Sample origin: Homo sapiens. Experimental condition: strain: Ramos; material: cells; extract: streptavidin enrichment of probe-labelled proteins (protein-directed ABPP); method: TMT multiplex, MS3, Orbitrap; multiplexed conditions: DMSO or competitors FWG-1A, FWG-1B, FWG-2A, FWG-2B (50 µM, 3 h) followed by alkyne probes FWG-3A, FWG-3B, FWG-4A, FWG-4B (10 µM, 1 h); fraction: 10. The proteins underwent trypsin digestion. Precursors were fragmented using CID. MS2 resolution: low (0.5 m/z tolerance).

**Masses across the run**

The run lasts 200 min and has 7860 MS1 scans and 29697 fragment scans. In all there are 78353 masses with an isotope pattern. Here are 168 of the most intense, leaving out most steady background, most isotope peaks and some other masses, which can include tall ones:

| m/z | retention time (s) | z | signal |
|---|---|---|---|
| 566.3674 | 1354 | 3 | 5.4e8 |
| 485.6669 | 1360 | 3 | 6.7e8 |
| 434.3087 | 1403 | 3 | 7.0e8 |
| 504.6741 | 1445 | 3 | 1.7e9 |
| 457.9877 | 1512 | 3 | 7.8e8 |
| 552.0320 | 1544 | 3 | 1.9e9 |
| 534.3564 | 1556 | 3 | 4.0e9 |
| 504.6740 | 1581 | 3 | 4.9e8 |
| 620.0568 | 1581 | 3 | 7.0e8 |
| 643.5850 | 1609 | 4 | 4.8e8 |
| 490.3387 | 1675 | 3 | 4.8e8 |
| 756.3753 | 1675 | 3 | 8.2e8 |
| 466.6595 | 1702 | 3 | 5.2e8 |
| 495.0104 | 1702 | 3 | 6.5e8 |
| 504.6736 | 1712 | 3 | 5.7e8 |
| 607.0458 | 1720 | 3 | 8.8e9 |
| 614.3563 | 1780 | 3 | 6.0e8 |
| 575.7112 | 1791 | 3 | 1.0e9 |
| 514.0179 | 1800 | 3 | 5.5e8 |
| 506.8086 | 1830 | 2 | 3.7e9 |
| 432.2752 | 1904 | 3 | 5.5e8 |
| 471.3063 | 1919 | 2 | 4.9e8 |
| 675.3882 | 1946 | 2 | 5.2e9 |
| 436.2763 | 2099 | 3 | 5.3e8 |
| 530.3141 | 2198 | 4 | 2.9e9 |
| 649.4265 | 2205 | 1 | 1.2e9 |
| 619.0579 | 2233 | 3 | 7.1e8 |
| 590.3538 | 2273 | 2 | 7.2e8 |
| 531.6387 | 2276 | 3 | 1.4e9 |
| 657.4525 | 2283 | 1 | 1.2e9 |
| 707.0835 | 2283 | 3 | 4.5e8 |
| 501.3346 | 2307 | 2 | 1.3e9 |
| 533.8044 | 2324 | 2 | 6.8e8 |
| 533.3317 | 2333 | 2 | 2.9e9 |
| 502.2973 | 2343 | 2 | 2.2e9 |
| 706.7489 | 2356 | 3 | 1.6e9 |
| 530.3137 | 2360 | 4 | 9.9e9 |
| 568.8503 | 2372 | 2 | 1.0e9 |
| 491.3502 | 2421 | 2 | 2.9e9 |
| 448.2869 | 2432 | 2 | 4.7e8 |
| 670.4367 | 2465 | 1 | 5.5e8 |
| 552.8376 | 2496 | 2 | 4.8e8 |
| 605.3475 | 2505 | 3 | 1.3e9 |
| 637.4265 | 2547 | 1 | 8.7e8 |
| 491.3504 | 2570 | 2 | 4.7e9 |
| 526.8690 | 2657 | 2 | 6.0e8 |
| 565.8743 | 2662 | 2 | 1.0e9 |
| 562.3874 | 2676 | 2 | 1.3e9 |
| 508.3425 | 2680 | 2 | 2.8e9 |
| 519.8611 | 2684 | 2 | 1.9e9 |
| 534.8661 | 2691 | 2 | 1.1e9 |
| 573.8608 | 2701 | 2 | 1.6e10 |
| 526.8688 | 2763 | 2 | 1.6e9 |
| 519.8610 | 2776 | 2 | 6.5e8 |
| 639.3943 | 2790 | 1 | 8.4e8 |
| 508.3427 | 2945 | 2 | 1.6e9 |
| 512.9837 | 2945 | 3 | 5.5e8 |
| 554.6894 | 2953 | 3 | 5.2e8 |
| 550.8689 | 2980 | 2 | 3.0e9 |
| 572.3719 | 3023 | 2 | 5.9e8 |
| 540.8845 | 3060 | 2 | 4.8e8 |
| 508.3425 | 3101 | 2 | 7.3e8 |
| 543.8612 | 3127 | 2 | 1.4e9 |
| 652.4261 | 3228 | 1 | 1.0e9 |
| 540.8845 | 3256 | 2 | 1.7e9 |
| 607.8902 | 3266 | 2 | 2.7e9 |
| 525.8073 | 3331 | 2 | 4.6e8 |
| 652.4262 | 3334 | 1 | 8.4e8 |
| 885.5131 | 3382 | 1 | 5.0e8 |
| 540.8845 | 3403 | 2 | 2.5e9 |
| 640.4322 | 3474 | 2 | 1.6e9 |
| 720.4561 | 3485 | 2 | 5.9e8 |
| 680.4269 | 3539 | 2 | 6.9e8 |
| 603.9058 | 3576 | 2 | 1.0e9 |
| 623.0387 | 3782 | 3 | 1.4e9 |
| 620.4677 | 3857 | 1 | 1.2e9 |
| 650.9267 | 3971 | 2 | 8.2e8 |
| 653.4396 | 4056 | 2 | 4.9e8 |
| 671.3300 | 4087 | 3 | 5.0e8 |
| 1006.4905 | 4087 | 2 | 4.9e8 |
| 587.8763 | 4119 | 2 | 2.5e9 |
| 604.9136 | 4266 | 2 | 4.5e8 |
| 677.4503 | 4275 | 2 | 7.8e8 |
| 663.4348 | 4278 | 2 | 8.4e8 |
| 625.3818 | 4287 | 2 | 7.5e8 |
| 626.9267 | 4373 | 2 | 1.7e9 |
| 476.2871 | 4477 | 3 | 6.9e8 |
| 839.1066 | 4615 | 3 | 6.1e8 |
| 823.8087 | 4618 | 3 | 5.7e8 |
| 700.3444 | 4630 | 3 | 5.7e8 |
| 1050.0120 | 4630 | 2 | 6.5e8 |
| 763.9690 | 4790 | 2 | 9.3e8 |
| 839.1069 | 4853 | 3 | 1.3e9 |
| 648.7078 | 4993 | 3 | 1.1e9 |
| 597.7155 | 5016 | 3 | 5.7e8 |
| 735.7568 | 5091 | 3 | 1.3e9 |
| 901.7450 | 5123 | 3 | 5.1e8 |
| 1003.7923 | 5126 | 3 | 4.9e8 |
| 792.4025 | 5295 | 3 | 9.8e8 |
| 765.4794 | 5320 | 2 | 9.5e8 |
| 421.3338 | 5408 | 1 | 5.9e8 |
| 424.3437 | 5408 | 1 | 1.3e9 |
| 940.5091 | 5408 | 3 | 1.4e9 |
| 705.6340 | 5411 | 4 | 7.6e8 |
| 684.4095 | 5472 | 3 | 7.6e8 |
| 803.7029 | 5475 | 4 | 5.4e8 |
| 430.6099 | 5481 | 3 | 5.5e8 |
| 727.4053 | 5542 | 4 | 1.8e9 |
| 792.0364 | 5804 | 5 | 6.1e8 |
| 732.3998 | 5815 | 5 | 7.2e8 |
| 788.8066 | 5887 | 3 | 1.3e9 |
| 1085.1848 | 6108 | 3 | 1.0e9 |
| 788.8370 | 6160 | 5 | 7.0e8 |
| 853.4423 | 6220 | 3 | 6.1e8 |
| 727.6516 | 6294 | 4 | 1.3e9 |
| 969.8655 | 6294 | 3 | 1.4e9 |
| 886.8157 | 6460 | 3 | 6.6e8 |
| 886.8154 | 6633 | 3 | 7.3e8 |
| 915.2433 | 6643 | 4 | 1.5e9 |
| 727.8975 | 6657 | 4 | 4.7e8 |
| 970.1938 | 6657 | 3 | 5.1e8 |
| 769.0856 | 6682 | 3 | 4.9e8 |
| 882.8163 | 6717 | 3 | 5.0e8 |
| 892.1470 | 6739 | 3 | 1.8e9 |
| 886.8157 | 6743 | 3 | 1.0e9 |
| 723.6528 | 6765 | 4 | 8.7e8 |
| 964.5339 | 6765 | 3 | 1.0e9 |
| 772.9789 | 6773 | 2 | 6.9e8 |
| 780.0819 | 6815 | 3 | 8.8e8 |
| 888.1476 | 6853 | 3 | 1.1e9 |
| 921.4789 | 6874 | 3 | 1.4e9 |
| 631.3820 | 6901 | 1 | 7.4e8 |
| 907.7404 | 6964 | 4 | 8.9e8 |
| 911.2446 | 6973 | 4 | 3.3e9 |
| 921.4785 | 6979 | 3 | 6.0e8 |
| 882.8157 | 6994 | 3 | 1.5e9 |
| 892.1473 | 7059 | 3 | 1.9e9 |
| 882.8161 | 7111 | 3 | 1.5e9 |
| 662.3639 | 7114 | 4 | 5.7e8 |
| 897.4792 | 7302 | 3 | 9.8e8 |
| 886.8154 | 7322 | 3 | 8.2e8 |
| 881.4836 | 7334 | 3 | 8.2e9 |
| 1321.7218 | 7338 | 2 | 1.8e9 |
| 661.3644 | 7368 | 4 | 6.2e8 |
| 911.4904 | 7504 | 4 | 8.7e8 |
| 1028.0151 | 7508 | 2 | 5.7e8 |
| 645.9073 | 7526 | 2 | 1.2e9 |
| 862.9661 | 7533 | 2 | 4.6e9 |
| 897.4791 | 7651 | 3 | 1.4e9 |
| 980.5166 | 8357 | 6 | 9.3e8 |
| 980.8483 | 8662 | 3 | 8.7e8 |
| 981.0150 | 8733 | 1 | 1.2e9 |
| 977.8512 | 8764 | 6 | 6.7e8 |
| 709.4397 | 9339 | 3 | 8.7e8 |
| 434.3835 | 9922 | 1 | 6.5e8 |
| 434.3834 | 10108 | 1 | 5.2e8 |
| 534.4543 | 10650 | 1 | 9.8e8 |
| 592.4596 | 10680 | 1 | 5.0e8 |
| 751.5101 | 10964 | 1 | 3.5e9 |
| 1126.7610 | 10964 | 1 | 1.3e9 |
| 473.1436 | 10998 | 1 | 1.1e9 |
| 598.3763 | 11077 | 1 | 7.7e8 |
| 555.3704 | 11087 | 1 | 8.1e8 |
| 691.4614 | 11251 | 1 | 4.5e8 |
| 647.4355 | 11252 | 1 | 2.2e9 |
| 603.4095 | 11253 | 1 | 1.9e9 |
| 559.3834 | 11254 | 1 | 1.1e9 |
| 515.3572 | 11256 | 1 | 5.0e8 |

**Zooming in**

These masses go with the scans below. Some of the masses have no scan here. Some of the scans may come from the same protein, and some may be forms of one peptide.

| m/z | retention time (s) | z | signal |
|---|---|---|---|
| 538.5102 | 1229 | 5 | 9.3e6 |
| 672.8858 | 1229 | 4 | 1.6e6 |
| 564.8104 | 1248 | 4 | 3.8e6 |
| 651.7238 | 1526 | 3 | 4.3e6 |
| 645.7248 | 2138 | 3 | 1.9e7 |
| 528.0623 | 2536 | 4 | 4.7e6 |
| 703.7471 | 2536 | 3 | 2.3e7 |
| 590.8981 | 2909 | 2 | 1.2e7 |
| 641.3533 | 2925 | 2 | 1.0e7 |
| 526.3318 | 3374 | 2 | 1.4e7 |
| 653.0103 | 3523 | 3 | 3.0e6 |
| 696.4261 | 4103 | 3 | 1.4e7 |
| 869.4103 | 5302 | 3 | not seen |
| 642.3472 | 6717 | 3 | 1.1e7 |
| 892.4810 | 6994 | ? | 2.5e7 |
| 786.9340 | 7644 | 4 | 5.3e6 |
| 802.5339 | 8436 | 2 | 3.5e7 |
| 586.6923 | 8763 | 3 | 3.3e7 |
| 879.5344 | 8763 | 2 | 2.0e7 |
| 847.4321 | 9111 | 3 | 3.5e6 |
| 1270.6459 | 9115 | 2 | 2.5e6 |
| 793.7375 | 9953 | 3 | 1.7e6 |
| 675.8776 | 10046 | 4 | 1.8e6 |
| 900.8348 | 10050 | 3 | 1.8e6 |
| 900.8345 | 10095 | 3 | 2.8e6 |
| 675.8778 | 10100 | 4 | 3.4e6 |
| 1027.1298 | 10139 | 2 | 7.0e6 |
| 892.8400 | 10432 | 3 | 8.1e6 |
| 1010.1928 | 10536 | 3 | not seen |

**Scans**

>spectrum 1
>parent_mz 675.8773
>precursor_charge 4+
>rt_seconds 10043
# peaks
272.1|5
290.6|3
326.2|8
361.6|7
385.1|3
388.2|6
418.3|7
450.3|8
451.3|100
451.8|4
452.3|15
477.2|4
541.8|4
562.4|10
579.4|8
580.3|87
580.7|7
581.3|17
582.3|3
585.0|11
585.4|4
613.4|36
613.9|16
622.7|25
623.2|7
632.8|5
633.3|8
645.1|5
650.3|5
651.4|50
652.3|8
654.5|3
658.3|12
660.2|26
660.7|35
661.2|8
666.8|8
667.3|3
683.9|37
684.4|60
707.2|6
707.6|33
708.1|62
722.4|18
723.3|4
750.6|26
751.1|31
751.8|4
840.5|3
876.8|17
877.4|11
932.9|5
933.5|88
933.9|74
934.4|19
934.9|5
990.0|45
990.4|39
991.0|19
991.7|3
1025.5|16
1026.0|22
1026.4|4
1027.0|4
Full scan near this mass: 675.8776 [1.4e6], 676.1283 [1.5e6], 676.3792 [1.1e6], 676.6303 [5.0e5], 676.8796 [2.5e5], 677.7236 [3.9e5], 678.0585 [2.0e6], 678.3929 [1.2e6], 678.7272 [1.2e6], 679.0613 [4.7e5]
Marked peaks:
290.6 → y2^2+
326.2 → y3^2+
418.3 → y5^2+
450.3 → y9^3+
451.3 → y1
562.4 → y2-H2O
580.3 → y2
651.4 → y3
652.3 → y3 isotope
722.4 → y4
723.3 → y4 isotope
751.1 → b11^2+
840.5 → b5
876.8 → b13^2+
933.5 → b14^2+
990.0 → b15^2+
1026.0 → b16^2+
First choice: [TMTpro]-AVAFFLESIAM[Oxidation]HDIIAAEK[TMTpro] (very likely)
Protein: DNA-dependent protein kinase catalytic subunit (PRKDC, P78527)

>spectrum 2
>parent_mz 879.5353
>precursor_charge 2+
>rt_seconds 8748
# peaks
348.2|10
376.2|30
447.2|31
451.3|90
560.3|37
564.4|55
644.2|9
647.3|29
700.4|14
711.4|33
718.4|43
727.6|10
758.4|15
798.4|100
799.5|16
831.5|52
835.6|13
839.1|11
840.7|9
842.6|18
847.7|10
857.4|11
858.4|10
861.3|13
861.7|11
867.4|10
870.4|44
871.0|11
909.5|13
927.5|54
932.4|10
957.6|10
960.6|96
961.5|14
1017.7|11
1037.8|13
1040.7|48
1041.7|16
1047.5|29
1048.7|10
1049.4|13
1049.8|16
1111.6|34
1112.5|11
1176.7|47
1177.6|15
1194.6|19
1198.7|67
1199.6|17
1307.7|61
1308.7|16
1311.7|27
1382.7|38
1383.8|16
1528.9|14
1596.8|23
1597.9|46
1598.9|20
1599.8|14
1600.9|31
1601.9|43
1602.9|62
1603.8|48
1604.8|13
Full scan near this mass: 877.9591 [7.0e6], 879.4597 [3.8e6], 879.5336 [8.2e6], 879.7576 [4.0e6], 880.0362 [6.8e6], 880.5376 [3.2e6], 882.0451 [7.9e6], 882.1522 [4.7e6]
Marked peaks:
348.2 → a1
376.2 → b1
447.2 → b2
451.3 → y1
560.3 → b3
564.4 → y2
647.3 → b4
700.4 → b5-H2O
711.4 → y3
718.4 → b5
798.4 → y4
799.5 → y4 isotope
831.5 → b6
870.4 → prec-H2O^2+
909.5 → y5-H2O
927.5 → y5
960.6 → b7
961.5 → b7 isotope
1040.7 → y6
1041.7 → y6 isotope
1047.5 → b8
1048.7 → b8 isotope
1111.6 → y7
1112.5 → y7 isotope
1194.6 → b9
1198.7 → y8
1199.6 → y8 isotope
1307.7 → b10
1308.7 → b10 isotope
1311.7 → y9
1382.7 → y10
1383.8 → y10 isotope
First choice: [TMTpro]-AALSALESFLK[TMTpro] (near certain)
Protein: DNA-dependent protein kinase catalytic subunit (PRKDC, P78527)

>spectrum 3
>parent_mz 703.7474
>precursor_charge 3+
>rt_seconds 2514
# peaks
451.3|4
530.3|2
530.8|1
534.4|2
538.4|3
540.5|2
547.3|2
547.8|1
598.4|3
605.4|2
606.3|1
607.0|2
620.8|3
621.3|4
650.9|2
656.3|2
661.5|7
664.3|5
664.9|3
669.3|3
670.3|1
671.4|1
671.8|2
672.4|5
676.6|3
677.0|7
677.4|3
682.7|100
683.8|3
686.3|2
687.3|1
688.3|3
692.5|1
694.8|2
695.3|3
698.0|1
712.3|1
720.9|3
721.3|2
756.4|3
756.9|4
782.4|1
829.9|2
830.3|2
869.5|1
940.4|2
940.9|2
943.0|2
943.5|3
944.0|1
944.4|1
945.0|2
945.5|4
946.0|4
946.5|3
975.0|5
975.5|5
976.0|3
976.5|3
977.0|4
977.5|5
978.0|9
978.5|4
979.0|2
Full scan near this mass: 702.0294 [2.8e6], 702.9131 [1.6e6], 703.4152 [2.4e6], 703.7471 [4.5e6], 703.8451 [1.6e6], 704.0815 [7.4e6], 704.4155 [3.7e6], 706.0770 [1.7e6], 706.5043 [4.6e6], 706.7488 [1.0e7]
Marked peaks:
451.3 → y1
598.4 → y2
669.3 → y3
670.3 → y3 isotope
First choice: [TMTpro]-K[TMTpro]QNNFSLAM[Oxidation]K[TMTpro] (very likely)
Protein: DNA-dependent protein kinase catalytic subunit (PRKDC, P78527)

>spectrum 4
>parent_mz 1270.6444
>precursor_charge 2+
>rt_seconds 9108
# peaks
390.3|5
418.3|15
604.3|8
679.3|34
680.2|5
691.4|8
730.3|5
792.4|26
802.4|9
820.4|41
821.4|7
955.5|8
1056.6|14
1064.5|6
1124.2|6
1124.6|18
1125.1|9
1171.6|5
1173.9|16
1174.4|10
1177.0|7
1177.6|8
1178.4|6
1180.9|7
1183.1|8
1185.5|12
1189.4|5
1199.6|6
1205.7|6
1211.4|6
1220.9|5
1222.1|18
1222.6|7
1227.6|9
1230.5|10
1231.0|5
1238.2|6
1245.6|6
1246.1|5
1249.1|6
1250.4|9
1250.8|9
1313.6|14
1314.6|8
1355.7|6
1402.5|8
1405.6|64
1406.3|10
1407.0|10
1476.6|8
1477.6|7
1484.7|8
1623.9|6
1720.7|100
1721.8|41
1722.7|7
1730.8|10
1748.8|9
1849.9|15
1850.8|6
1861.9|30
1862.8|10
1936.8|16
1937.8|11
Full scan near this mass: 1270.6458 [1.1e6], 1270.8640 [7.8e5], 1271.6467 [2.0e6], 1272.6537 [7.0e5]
Marked peaks:
390.3 → a1
418.3 → b1
604.3 → b2
679.3 → y5
680.2 → y5 isotope
691.4 → b3
792.4 → y6
802.4 → b4-H2O
820.4 → b4
821.4 → b4 isotope
955.5 → y7
1056.6 → y8
1064.5 → b6
1185.5 → y9
1199.6 → a7
1227.6 → b7
1313.6 → y10
1314.6 → y10 isotope
1355.7 → b8
1476.6 → y11
1477.6 → y11 isotope
1484.7 → b9
1623.9 → y12
1720.7 → y13
1721.8 → y13 isotope
1730.8 → b11-H2O
1748.8 → b11
1849.9 → y14
1850.8 → y14 isotope
1861.9 → b12
1862.8 → b12 isotope
1936.8 → y15
1937.8 → y15 isotope
First choice: [TMTpro]-IWSEPFYQETYLPYMIR (near certain)
Protein: DNA-dependent protein kinase catalytic subunit (PRKDC, P78527)

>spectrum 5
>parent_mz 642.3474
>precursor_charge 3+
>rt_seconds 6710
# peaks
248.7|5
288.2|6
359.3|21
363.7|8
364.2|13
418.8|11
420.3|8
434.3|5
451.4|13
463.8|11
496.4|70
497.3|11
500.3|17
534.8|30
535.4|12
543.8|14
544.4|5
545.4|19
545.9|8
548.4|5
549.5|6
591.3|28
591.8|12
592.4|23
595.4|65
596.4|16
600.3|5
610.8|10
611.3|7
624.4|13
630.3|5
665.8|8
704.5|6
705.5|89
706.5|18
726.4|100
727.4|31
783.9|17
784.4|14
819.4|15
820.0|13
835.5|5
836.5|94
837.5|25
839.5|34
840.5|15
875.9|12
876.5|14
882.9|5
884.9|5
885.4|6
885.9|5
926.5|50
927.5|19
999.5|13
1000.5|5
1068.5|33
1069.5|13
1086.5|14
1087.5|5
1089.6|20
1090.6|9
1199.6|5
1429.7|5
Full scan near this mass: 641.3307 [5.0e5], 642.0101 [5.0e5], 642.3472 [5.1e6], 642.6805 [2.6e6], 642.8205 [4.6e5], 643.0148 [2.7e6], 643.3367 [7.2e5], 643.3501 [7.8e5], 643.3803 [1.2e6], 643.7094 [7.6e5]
Marked peaks:
248.7 → y4^2+
288.2 → y2
359.3 → y3
363.7 → y6^2+
418.8 → b5^2+
420.3 → y7^2+
434.3 → b1
463.8 → y8^2+
496.4 → y4
497.3 → y4 isotope
500.3 → b6^2+
534.8 → b7-H2O^2+
535.4 → b2
543.8 → b7^2+
545.4 → y9^2+
591.3 → b8-H2O^2+
595.4 → y5
596.4 → y5 isotope
600.3 → b8^2+
610.8 → y10^2+
665.8 → b9^2+
705.5 → b4
706.5 → b4 isotope
726.4 → y6
727.4 → y6 isotope
783.9 → b11^2+
819.4 → b12^2+
836.5 → b5
837.5 → b5 isotope
839.5 → y7
840.5 → y7 isotope
875.9 → b13^2+
926.5 → y8
927.5 → y8 isotope
999.5 → b6
1000.5 → b6 isotope
1068.5 → b7-H2O
1069.5 → b7-H2O isotope
1086.5 → b7
1087.5 → b7 isotope
1089.6 → y9
1090.6 → y9 isotope
1199.6 → b8
1429.7 → b10
First choice: [TMTpro]-ETGLMYSIMVHALR (near certain)
Protein: DNA-dependent protein kinase catalytic subunit (PRKDC, P78527)

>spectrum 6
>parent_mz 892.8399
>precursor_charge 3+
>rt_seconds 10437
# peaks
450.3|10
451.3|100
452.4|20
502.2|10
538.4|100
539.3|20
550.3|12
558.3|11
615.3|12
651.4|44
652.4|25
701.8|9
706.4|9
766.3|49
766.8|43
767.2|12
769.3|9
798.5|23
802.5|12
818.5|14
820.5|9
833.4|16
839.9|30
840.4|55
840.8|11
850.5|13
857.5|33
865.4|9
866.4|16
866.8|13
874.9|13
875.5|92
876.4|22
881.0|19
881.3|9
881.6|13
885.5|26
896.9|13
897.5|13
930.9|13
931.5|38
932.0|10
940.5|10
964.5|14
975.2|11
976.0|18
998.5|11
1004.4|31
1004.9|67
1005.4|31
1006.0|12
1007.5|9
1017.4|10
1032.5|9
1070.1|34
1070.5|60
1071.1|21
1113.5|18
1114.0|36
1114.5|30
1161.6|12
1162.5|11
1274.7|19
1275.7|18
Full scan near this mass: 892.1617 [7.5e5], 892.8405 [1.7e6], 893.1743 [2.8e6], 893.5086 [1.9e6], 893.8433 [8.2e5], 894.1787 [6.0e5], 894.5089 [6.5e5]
Marked peaks:
451.3 → y1
452.4 → y1 isotope
538.4 → y2
539.3 → y2 isotope
651.4 → y3
701.8 → y9^2+ or b10^2+
766.3 → b11^2+
798.5 → y4
818.5 → b5
840.4 → b12^2+
885.5 → y5
896.9 → b13^2+
931.5 → b6
940.5 → b14^2+
998.5 → y6
1032.5 → b7
1070.5 → b16^2+
1114.0 → b17^2+
1161.6 → b8
1162.5 → b8 isotope
1274.7 → y8 or b9
First choice: [TMTpro]-QSVQALTEIQEFISFISK[TMTpro] (near certain)
Protein: DNA-dependent protein kinase catalytic subunit (PRKDC, P78527)

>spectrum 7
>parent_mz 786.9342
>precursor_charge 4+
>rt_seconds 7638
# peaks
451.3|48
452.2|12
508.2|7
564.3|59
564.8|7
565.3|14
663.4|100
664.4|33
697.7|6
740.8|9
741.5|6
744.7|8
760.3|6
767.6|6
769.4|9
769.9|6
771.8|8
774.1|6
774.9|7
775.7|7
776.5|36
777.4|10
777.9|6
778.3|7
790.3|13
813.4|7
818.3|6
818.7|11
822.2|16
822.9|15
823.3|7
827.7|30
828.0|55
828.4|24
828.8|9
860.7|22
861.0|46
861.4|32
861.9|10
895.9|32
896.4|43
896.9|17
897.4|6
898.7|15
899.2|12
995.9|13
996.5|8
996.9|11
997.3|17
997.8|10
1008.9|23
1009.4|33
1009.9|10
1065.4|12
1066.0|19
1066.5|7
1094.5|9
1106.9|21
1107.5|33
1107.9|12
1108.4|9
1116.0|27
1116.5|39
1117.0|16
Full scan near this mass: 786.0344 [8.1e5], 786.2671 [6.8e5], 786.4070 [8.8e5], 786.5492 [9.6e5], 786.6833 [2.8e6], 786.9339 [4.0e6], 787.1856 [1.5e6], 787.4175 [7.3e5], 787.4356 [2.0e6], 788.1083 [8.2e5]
Marked peaks:
451.3 → y1
452.2 → y1 isotope
564.3 → y2
663.4 → y3
664.4 → y3 isotope
740.8 → b9^2+
776.5 → y4
777.4 → y4 isotope
790.3 → b16^3+
813.4 → b10-H2O^2+
822.9 → b10^2+
828.0 → b17^3+
861.0 → b18^3+
896.4 → b11^2+
898.7 → b19^3+
996.5 → y6-H2O
1009.4 → b13^2+
1066.0 → b14^2+
1116.5 → b15^2+
First choice: [TMTpro]-IREEWNNFSYFPEITHIVIK[TMTpro] with an M+1 precursor (very likely)
Protein: Tyrosine-protein kinase JAK1 (JAK1, P23458)

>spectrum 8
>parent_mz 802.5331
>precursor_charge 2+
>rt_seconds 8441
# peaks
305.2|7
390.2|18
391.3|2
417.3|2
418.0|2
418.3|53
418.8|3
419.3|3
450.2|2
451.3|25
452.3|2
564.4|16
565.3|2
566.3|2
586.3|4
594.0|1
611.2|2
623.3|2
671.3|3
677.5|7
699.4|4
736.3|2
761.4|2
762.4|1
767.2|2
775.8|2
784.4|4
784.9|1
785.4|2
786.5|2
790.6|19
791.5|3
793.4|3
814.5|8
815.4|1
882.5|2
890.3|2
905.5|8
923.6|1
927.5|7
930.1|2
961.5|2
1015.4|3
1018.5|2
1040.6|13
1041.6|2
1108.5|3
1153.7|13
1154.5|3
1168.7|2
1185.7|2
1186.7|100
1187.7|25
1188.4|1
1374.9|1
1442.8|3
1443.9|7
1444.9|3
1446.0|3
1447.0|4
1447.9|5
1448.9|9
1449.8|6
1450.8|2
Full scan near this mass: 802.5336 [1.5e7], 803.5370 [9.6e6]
Marked peaks:
390.2 → a1
418.3 → b1
451.3 → y1
452.3 → y1 isotope
564.4 → y2
565.3 → y2 isotope
586.3 → b3
677.5 → y3
699.4 → b4
790.6 → y4
791.5 → y4 isotope
793.4 → prec-H2O^2+
814.5 → b5
815.4 → b5 isotope
905.5 → y5
927.5 → b6
1040.6 → b7
1041.6 → b7 isotope
1153.7 → b8
1154.5 → b8 isotope
1168.7 → y8-H2O
1186.7 → y8
1187.7 → y8 isotope
First choice: [TMTpro]-IPALDLLIK[TMTpro] (near certain)
Protein: DNA-dependent protein kinase catalytic subunit (PRKDC, P78527)

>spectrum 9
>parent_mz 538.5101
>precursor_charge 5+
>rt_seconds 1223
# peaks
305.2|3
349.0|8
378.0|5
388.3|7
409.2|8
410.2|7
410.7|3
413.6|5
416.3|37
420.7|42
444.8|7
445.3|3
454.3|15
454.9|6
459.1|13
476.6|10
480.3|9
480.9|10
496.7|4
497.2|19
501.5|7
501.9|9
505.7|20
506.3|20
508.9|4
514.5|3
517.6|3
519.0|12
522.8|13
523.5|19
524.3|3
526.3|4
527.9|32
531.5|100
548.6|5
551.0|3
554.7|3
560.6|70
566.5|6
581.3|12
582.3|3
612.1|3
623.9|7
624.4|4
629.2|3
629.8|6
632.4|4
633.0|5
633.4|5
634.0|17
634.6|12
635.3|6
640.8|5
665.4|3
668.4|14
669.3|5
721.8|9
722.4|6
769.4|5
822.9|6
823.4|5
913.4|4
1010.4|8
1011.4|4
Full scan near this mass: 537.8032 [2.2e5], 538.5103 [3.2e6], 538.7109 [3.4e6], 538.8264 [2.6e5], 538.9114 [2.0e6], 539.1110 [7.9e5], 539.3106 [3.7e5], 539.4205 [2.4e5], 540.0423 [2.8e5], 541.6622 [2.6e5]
Marked peaks:
305.2 → y2-NH3
409.2 → y3
454.3 → b3^2+
480.3 → y4
497.2 → y10-NH3^2+ or y10-H2O^2+
505.7 → y10^2+
522.8 → b4^2+
581.3 → y5
582.3 → y5 isotope
668.4 → y6
669.3 → y6 isotope
721.8 → y11^2+
769.4 → y7
913.4 → y9
1010.4 → y10
1011.4 → y10 isotope
First choice: [TMTpro]-K[TMTpro]VAHSDK[TMTpro]PGSTSTASFR (near certain)
Protein: Vesicle-associated membrane protein-associated protein A (VAPA, Q9P0L0)

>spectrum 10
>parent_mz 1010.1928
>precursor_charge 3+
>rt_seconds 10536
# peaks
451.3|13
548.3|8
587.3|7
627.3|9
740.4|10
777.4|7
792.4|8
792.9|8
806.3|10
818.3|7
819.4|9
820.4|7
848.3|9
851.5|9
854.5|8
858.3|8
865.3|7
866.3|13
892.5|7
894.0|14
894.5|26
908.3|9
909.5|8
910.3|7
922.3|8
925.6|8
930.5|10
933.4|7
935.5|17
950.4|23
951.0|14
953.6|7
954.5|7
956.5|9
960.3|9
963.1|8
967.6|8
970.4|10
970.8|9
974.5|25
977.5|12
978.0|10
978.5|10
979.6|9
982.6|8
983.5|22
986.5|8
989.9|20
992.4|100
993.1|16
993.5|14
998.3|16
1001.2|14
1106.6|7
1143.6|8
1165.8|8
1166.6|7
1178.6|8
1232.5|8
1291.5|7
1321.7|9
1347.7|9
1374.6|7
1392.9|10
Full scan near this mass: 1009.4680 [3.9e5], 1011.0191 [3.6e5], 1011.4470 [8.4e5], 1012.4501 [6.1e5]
Marked peaks:
777.4 → y6
819.4 → b12^2+
854.5 → y14^2+
1106.6 → b7
1321.7 → b9
1347.7 → b21^2+
1374.6 → y11-H2O
First choice: [TMTpro]-FLDALELSQSPMLLELM[Oxidation]TEVLC[Carbamidomethyl]R (likely); alternatively [TMTpro]-FLDALELSQSPM[Oxidation]LLELMTEVLC[Carbamidomethyl]R (long shot)
Too few site-determining ions to place the modification firmly.
Protein: DNA-dependent protein kinase catalytic subunit (PRKDC, P78527)

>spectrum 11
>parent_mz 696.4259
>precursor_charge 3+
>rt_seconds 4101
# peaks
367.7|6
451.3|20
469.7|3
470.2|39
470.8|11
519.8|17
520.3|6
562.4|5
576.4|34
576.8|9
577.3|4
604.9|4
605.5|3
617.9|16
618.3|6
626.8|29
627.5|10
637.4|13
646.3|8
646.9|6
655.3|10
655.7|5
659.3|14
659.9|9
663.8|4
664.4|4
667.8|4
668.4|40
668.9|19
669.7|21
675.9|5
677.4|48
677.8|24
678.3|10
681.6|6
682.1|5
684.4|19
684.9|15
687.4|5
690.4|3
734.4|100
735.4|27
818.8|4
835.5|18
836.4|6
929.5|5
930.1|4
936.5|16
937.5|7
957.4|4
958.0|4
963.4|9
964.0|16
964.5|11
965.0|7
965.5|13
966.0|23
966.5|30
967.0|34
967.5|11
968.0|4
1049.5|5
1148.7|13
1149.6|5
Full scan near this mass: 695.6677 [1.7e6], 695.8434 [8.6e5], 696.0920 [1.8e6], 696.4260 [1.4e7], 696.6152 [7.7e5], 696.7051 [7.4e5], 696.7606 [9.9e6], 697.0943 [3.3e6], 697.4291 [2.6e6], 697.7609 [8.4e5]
Marked peaks:
367.7 → y3^2+
451.3 → y1
470.2 → b3^2+
519.8 → b4^2+
576.4 → b5^2+
617.9 → b6-H2O^2+
626.8 → b6^2+
637.4 → y2
668.4 → b7-H2O^2+
675.9 → y9^2+
677.4 → b7^2+
734.4 → y3
735.4 → y3 isotope
835.5 → y4
836.4 → y4 isotope
936.5 → y5
937.5 → y5 isotope
1049.5 → y6
1148.7 → y7
1149.6 → y7 isotope
First choice: [TMTpro]-K[TMTpro]SDVLTTPWK[TMTpro] (near certain)
Protein: Tyrosine-protein kinase JAK1 (JAK1, P23458)

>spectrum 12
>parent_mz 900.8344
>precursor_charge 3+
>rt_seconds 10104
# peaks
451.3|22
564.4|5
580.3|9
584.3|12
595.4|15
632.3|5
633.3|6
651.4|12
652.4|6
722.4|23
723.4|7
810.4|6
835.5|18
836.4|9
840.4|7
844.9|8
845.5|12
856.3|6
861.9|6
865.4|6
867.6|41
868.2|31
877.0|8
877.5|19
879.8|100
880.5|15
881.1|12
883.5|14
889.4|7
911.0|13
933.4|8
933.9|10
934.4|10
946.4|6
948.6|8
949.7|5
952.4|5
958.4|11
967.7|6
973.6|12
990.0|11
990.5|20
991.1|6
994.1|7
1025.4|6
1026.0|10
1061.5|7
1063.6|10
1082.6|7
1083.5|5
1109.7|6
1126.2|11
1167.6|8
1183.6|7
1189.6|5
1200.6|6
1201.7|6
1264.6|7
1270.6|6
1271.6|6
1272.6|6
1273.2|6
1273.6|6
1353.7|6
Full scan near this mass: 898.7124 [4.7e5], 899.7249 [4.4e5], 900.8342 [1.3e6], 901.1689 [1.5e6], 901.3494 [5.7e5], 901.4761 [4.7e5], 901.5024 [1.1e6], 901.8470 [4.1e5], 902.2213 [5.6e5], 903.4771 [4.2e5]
Same neutral mass as scan 1, at another charge. The peaks in common include that scan's b5, b13^2+, b14^2+, b16^2+, y1, y2, y3 and y4.
Marked peaks:
451.3 → y1
580.3 → y2
651.4 → y3
652.4 → y3 isotope
722.4 → y4
723.4 → y4 isotope
835.5 → y5
836.4 → y5 isotope
840.4 → b5
865.4 → y13-H2O^2+
868.2 → b13-H2O^2+
877.0 → b13^2+
933.9 → b14^2+
948.6 → y6
949.7 → y6 isotope
990.5 → b15^2+
1026.0 → b16^2+
1063.6 → y7
1082.6 → b7
1083.5 → b7 isotope
1183.6 → y8-NH3
1200.6 → y8
1201.7 → y8 isotope
1353.7 → b10
First choice: [TMTpro]-AVAFFLESIAM[Oxidation]HDIIAAEK[TMTpro] (near certain)
Protein: DNA-dependent protein kinase catalytic subunit (PRKDC, P78527)

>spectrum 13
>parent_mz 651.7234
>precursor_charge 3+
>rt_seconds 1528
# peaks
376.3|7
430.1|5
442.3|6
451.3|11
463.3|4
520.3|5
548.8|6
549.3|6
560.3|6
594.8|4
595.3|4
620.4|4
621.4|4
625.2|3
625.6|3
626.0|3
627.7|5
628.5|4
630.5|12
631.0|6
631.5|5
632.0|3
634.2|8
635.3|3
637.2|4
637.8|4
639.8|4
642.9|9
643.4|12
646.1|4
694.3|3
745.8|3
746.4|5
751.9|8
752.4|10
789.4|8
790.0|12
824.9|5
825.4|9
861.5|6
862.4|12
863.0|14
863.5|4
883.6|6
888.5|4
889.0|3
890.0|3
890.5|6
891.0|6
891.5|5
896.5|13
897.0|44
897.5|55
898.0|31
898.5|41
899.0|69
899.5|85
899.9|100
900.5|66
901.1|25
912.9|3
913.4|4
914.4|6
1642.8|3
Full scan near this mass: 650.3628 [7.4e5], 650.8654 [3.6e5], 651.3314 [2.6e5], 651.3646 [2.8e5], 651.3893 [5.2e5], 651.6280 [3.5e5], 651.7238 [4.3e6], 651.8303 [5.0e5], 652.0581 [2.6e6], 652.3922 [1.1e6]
Marked peaks:
376.3 → b1
451.3 → y1
463.3 → b2
520.3 → b3
548.8 → y5^2+
630.5 → y6^2+
694.3 → b5
751.9 → b10^2+
789.4 → y10^2+
883.6 → y2
896.5 → b7-H2O
914.4 → b7
First choice: [TMTpro]-ASGSSYGGVK[TMTpro]K[TMTpro] (very likely)
Protein: Fidgetin-like protein 1 (FIGNL1, Q6PIW4)

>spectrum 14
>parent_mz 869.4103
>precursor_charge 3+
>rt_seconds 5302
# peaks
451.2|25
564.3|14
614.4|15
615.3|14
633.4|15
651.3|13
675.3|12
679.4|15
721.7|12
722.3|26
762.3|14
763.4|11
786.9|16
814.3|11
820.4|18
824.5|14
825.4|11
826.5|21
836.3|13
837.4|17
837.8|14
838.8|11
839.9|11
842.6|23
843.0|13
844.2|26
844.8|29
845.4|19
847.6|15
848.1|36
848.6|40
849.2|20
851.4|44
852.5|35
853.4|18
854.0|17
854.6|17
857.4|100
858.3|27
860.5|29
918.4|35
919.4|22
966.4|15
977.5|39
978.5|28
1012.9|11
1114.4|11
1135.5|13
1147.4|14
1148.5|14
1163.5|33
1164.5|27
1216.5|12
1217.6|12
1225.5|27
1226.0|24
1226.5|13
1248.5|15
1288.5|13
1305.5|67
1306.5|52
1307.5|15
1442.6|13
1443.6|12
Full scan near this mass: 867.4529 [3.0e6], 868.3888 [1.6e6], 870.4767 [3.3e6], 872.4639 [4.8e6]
Marked peaks:
675.3 → y5
679.4 → b8^2+
722.3 → y12^2+
762.3 → b3
786.9 → b10^2+
844.8 → b11^2+
918.4 → y7
919.4 → y7 isotope
966.4 → b13^2+
977.5 → b5
978.5 → b5 isotope
1147.4 → y9
1163.5 → b6
1164.5 → b6 isotope
1216.5 → b17^2+
1248.5 → y10
1305.5 → y11
1306.5 → y11 isotope
1442.6 → y12
1443.6 → y12 isotope
First choice: [TMTpro]-FYFTNWHGTNDNEQSVWR with an M+1 precursor (near certain)
Protein: Tyrosine-protein kinase JAK1 (JAK1, P23458)

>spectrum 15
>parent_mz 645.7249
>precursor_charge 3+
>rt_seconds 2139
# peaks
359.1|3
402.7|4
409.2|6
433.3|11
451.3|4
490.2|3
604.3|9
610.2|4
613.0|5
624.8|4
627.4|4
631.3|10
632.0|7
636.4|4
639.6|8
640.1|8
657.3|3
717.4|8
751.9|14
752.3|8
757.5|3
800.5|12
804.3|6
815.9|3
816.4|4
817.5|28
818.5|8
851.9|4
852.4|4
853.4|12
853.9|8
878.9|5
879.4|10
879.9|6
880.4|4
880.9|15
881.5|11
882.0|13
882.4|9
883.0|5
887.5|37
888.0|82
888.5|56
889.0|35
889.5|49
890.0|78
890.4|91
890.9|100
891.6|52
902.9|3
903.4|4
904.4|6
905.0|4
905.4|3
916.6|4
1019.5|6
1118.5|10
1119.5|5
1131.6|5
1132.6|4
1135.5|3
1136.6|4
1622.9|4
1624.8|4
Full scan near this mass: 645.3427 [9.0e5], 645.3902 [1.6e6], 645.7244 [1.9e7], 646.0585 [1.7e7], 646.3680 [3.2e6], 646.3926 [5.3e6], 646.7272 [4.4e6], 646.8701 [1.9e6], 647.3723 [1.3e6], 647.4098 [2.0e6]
Marked peaks:
409.2 → y4^2+
433.3 → b1
490.2 → b2
604.3 → b3
640.1 → prec-H2O^3+
657.3 → y9-H2O^2+
717.4 → b4
751.9 → y11^2+
800.5 → y4-NH3
804.3 → b5
817.5 → y4
818.5 → y4 isotope
880.9 → b11^2+
916.6 → y5
1019.5 → b7
1118.5 → b8
1119.5 → b8 isotope
1131.6 → y7
1132.6 → y7 isotope
First choice: [TMTpro]-QGNLSSQVPLK[TMTpro]R (near certain)
Protein: DNA-dependent protein kinase catalytic subunit (PRKDC, P78527)

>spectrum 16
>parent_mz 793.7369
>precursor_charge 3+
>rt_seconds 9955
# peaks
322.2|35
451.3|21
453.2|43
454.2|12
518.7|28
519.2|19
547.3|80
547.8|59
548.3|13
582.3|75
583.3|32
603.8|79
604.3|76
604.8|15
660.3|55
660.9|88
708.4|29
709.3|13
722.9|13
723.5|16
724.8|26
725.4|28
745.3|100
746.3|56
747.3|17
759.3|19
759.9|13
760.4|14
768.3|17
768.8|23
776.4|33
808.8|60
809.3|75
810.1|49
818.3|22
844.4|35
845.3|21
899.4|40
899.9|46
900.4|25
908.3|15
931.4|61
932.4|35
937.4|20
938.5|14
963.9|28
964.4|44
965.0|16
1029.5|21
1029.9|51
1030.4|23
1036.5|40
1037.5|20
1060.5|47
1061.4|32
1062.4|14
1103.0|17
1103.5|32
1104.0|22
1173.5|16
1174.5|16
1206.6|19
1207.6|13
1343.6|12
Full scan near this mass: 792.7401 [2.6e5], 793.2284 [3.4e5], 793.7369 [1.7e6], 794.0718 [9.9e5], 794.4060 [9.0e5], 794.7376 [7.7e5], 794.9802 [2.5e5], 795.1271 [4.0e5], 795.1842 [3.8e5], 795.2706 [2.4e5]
Marked peaks:
322.2 → y2
453.2 → y3
454.2 → y3 isotope
582.3 → y4
583.3 → y4 isotope
603.8 → b9^2+
660.3 → b10^2+
708.4 → b4
709.3 → b4 isotope
725.4 → b11^2+
745.3 → y5
746.3 → y5 isotope
768.8 → b12^2+
809.3 → b5
818.3 → b13^2+
844.4 → y6
845.3 → y6 isotope
899.9 → b14^2+
931.4 → y7
932.4 → y7 isotope
937.4 → b6
938.5 → b6 isotope
964.4 → b15^2+
1029.9 → b16^2+
1036.5 → b7
1037.5 → b7 isotope
1060.5 → y8
1061.4 → y8 isotope
1103.5 → b17^2+
1173.5 → y9
1206.6 → b9
1207.6 → b9 isotope
1343.6 → y11
First choice: [TMTpro]-GSC[Carbamidomethyl]VTQVGLLESVYEMFR (near certain)
Protein: DNA-dependent protein kinase catalytic subunit (PRKDC, P78527)

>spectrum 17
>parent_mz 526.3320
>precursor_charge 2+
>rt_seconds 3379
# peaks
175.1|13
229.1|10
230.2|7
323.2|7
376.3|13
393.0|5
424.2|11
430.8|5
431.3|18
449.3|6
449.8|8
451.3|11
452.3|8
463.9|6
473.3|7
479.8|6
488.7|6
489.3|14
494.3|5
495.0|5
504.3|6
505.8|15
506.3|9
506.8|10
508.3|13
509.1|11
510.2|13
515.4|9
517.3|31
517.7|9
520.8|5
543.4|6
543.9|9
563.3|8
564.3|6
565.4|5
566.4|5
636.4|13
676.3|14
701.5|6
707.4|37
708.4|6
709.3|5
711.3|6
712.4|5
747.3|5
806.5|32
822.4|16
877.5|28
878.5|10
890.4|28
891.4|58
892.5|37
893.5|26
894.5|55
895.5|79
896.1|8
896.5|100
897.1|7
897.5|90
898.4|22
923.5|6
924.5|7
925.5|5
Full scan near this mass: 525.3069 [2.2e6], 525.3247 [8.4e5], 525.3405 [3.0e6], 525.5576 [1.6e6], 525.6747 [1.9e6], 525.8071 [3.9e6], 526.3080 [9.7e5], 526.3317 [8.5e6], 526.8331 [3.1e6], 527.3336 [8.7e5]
Marked peaks:
175.1 → y1
229.1 → y2-NH3
376.3 → b1
489.3 → b2
517.3 → prec-H2O^2+
563.3 → y5
636.4 → b3
676.3 → y6
707.4 → b4
708.4 → b4 isotope
806.5 → b5
877.5 → b6
878.5 → b6 isotope
First choice: [TMTpro]-ALFAVAR (very likely)
Protein: Fidgetin-like protein 1 (FIGNL1, Q6PIW4) (or a close relative)

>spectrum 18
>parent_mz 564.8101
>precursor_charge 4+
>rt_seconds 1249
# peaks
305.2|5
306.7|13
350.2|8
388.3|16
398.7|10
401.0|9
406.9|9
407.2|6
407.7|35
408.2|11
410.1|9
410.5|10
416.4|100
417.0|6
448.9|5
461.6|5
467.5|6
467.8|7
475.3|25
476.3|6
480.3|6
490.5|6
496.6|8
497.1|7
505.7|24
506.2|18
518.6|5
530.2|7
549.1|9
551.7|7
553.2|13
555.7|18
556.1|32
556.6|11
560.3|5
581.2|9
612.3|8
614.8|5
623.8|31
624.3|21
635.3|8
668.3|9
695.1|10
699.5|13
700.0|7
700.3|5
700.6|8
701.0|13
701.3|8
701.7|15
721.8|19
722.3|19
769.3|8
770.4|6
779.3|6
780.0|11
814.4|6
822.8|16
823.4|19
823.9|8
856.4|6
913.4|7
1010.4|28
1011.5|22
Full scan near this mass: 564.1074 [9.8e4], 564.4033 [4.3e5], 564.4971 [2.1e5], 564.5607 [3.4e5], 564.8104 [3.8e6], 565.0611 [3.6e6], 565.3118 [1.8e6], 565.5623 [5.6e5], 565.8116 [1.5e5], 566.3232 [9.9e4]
Against scan 9, the neutral mass is about 432.30 Da lighter. Recurring here: that scan's y4, y5, y6, y7, y9, y10, y10^2+ and y11^2+. Shifted by that mass, divided by the ion's charge: scan 9's b4^2+ to 306.7 (b3^2+ here).
Marked peaks:
305.2 → y2-NH3
306.7 → b3^2+
350.2 → b4^2+
407.7 → b5^2+
475.3 → b2
476.3 → b2 isotope
480.3 → y4
505.7 → y10^2+
549.1 → y13^3+
581.2 → y5
612.3 → b3
623.8 → b6^2+
668.3 → y6
699.5 → b4
701.0 → b8^2+
722.3 → y11^2+
769.3 → y7
779.3 → y12^2+
814.4 → b5
823.4 → y13^2+
856.4 → y8
913.4 → y9
1010.4 → y10
1011.5 → y10 isotope
First choice: [TMTpro]-VAHSDK[TMTpro]PGSTSTASFR (near certain)
Protein: Vesicle-associated membrane protein-associated protein A (VAPA, Q9P0L0)

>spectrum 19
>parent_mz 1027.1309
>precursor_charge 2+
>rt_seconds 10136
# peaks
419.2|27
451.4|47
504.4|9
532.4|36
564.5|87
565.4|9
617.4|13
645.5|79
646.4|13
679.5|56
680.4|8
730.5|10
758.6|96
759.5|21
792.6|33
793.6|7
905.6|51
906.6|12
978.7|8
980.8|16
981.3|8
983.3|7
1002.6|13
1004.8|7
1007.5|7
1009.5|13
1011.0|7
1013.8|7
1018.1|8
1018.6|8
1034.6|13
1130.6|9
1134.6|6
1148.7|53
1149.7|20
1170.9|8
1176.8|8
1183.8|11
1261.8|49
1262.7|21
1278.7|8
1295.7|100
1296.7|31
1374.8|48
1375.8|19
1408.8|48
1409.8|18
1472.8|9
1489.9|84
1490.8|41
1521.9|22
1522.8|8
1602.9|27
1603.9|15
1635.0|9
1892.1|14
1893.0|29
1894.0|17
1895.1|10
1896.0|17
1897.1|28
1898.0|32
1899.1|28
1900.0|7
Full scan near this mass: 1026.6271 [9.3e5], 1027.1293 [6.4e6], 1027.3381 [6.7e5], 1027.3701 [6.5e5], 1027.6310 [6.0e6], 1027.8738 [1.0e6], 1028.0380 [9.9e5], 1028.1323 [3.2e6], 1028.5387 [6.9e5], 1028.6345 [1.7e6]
Marked peaks:
419.2 → b1
451.4 → y1
504.4 → a2
532.4 → b2
564.5 → y2
565.4 → y2 isotope
617.4 → a3
645.5 → b3
646.4 → b3 isotope
679.5 → y3
680.4 → y3 isotope
730.5 → a4
758.6 → b4
759.5 → b4 isotope
792.6 → y4
793.6 → y4 isotope
905.6 → y5 or b5
1002.6 → y6-NH3
1018.1 → prec-H2O^2+
1034.6 → b6
1130.6 → b7-H2O or y7-H2O
1148.7 → y7
1149.7 → y7 isotope
1261.8 → b8
1262.7 → b8 isotope
1278.7 → y8-NH3
1295.7 → y8
1296.7 → y8 isotope
1374.8 → b9
1375.8 → b9 isotope
1408.8 → y9
1409.8 → y9 isotope
1472.8 → b10-NH3
1489.9 → b10
1490.8 → b10 isotope
1521.9 → y10
1522.8 → y10 isotope
1602.9 → b11
1603.9 → b11 isotope
1635.0 → y11
First choice: [TMTpro]-NLLIFENLIDLK[TMTpro] (near certain)
Protein: DNA-dependent protein kinase catalytic subunit (PRKDC, P78527)

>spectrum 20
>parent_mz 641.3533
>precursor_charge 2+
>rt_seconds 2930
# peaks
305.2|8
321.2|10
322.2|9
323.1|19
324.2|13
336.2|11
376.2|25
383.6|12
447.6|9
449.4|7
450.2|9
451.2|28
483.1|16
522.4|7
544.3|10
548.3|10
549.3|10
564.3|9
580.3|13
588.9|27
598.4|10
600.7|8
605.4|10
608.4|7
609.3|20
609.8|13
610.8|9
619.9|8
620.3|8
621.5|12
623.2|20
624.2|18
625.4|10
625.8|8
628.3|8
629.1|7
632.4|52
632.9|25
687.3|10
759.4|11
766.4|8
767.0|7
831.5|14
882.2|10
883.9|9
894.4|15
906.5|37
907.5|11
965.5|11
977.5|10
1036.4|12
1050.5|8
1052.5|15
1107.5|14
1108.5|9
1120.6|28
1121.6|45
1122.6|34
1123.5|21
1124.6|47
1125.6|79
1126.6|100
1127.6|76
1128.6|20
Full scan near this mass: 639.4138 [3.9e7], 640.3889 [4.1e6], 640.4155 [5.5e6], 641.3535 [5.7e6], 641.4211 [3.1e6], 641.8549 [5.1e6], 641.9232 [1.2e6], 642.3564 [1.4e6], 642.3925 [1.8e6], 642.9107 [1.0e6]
Marked peaks:
376.2 → b1
580.3 → b3
632.4 → prec-H2O^2+
759.4 → y7
766.4 → b4
894.4 → b5
906.5 → y8
907.5 → y8 isotope
965.5 → b6
1036.4 → b7
1107.5 → b8
1108.5 → b8 isotope
First choice: [TMTpro]-AFGWQAAAR (very likely)
Protein: Progestin and adipoQ receptor family member 4 (PAQR4, Q8N4S7)

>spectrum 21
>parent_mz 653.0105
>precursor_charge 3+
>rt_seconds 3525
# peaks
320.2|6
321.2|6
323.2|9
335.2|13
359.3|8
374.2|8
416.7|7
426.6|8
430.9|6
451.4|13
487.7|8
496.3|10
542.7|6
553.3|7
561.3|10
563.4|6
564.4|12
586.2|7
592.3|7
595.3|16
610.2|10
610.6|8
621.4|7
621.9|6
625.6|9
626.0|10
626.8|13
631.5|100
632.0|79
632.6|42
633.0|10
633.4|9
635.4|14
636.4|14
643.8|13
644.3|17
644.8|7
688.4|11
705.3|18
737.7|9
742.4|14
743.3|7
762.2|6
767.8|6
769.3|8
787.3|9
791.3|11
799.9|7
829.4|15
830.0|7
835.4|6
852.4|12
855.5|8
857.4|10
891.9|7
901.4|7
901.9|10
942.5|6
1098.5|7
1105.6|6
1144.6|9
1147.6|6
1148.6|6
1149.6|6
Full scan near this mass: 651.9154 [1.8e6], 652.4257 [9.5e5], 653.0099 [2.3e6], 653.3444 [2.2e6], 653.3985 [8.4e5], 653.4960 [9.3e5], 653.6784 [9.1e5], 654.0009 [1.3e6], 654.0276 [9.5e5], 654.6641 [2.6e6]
Against scan 5, the neutral mass is about 31.99 Da heavier. The peaks in common include scan 5's b4, y3, y4 and y5. Moved by the same mass, divided by the ion's charge: scan 5's b11^2+ to 799.9, b13^2+ to 891.9, y10^2+ to 626.8.
Marked peaks:
359.3 → y3
496.3 → y4
542.7 → b7-H2O^2+
553.3 → y9^2+
564.4 → a3
592.3 → b3
595.3 → y5
626.8 → y10^2+
705.3 → b4
742.4 → y6
743.3 → y6 isotope
799.9 → b11^2+
852.4 → b5
855.5 → y7
891.9 → b13^2+
942.5 → y8
1105.6 → y9
First choice: [TMTpro]-ETGLM[Oxidation]YSIM[Oxidation]VHALR (near certain)
Protein: DNA-dependent protein kinase catalytic subunit (PRKDC, P78527)

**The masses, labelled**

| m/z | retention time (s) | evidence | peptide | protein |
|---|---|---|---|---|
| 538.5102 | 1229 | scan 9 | [TMTpro]-K[TMTpro]VAHSDK[TMTpro]PGSTSTASFR | VAPA |
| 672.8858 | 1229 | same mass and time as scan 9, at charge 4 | [TMTpro]-K[TMTpro]VAHSDK[TMTpro]PGSTSTASFR | VAPA |
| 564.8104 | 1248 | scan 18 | [TMTpro]-VAHSDK[TMTpro]PGSTSTASFR | VAPA |
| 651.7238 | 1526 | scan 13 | [TMTpro]-ASGSSYGGVK[TMTpro]K[TMTpro] | FIGNL1 |
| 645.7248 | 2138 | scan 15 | [TMTpro]-QGNLSSQVPLK[TMTpro]R | PRKDC |
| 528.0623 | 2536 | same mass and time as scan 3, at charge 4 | [TMTpro]-K[TMTpro]QNNFSLAM[Oxidation]K[TMTpro] | PRKDC |
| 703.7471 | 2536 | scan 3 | [TMTpro]-K[TMTpro]QNNFSLAM[Oxidation]K[TMTpro] | PRKDC |
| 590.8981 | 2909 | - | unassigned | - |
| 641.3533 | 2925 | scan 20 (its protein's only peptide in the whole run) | [TMTpro]-AFGWQAAAR | PAQR4 (rests on one peptide) |
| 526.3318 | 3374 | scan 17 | [TMTpro]-ALFAVAR | FIGNL1 (or a close relative) |
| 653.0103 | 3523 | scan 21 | [TMTpro]-ETGLM[Oxidation]YSIM[Oxidation]VHALR | PRKDC |
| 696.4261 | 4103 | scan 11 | [TMTpro]-K[TMTpro]SDVLTTPWK[TMTpro] | JAK1 |
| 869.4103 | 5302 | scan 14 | [TMTpro]-FYFTNWHGTNDNEQSVWR with an M+1 precursor | JAK1 |
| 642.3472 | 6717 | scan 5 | [TMTpro]-ETGLMYSIMVHALR | PRKDC |
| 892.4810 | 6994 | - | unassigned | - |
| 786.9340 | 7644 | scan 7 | [TMTpro]-IREEWNNFSYFPEITHIVIK[TMTpro] with an M+1 precursor | JAK1 |
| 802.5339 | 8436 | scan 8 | [TMTpro]-IPALDLLIK[TMTpro] | PRKDC |
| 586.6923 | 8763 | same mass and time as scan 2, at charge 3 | [TMTpro]-AALSALESFLK[TMTpro] | PRKDC |
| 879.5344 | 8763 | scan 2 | [TMTpro]-AALSALESFLK[TMTpro] | PRKDC |
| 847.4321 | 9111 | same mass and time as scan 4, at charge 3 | [TMTpro]-IWSEPFYQETYLPYMIR | PRKDC |
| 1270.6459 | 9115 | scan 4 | [TMTpro]-IWSEPFYQETYLPYMIR | PRKDC |
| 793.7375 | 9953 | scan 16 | [TMTpro]-GSC[Carbamidomethyl]VTQVGLLESVYEMFR | PRKDC |
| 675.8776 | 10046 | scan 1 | [TMTpro]-AVAFFLESIAM[Oxidation]HDIIAAEK[TMTpro] | PRKDC |
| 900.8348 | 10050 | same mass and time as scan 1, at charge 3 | [TMTpro]-AVAFFLESIAM[Oxidation]HDIIAAEK[TMTpro] | PRKDC |
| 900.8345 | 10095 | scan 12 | [TMTpro]-AVAFFLESIAM[Oxidation]HDIIAAEK[TMTpro] | PRKDC |
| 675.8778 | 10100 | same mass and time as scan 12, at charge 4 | [TMTpro]-AVAFFLESIAM[Oxidation]HDIIAAEK[TMTpro] | PRKDC |
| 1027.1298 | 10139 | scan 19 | [TMTpro]-NLLIFENLIDLK[TMTpro] | PRKDC |
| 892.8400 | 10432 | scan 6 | [TMTpro]-QSVQALTEIQEFISFISK[TMTpro] | PRKDC |
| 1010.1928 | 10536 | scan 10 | [TMTpro]-FLDALELSQSPMLLELM[Oxidation]TEVLC[Carbamidomethyl]R (site uncertain) | PRKDC |

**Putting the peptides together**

- Scans 1, 2, 3, 4, 5, 6, 8, 10, 12, 15, 16, 19 and 21: 11 peptides of DNA-dependent protein kinase catalytic subunit (PRKDC, P78527). These scans cover residues 125-133, 311-321, 1293-1311, 1746-1768, 1789-1806, 1974-1985, 3030-3046, 3130-3159, 3248-3257 and 3976-3989 of its 4128 residues.
- Scans 7, 11 and 14: 3 peptides of Tyrosine-protein kinase JAK1 (JAK1, P23458). These scans cover residues 111-128, 359-378 and 682-691 of its 1154 residues.
- Scans 9 and 18: 2 peptides of Vesicle-associated membrane protein-associated protein A (VAPA, Q9P0L0). These scans cover residues 205-221 of its 249 residues.
- Scans 13 and 17: 2 peptides of Fidgetin-like protein 1 (FIGNL1, Q6PIW4). These scans cover residues 316-326 and 484-490 of its 674 residues. 1 of the peptides could also come from a close relative.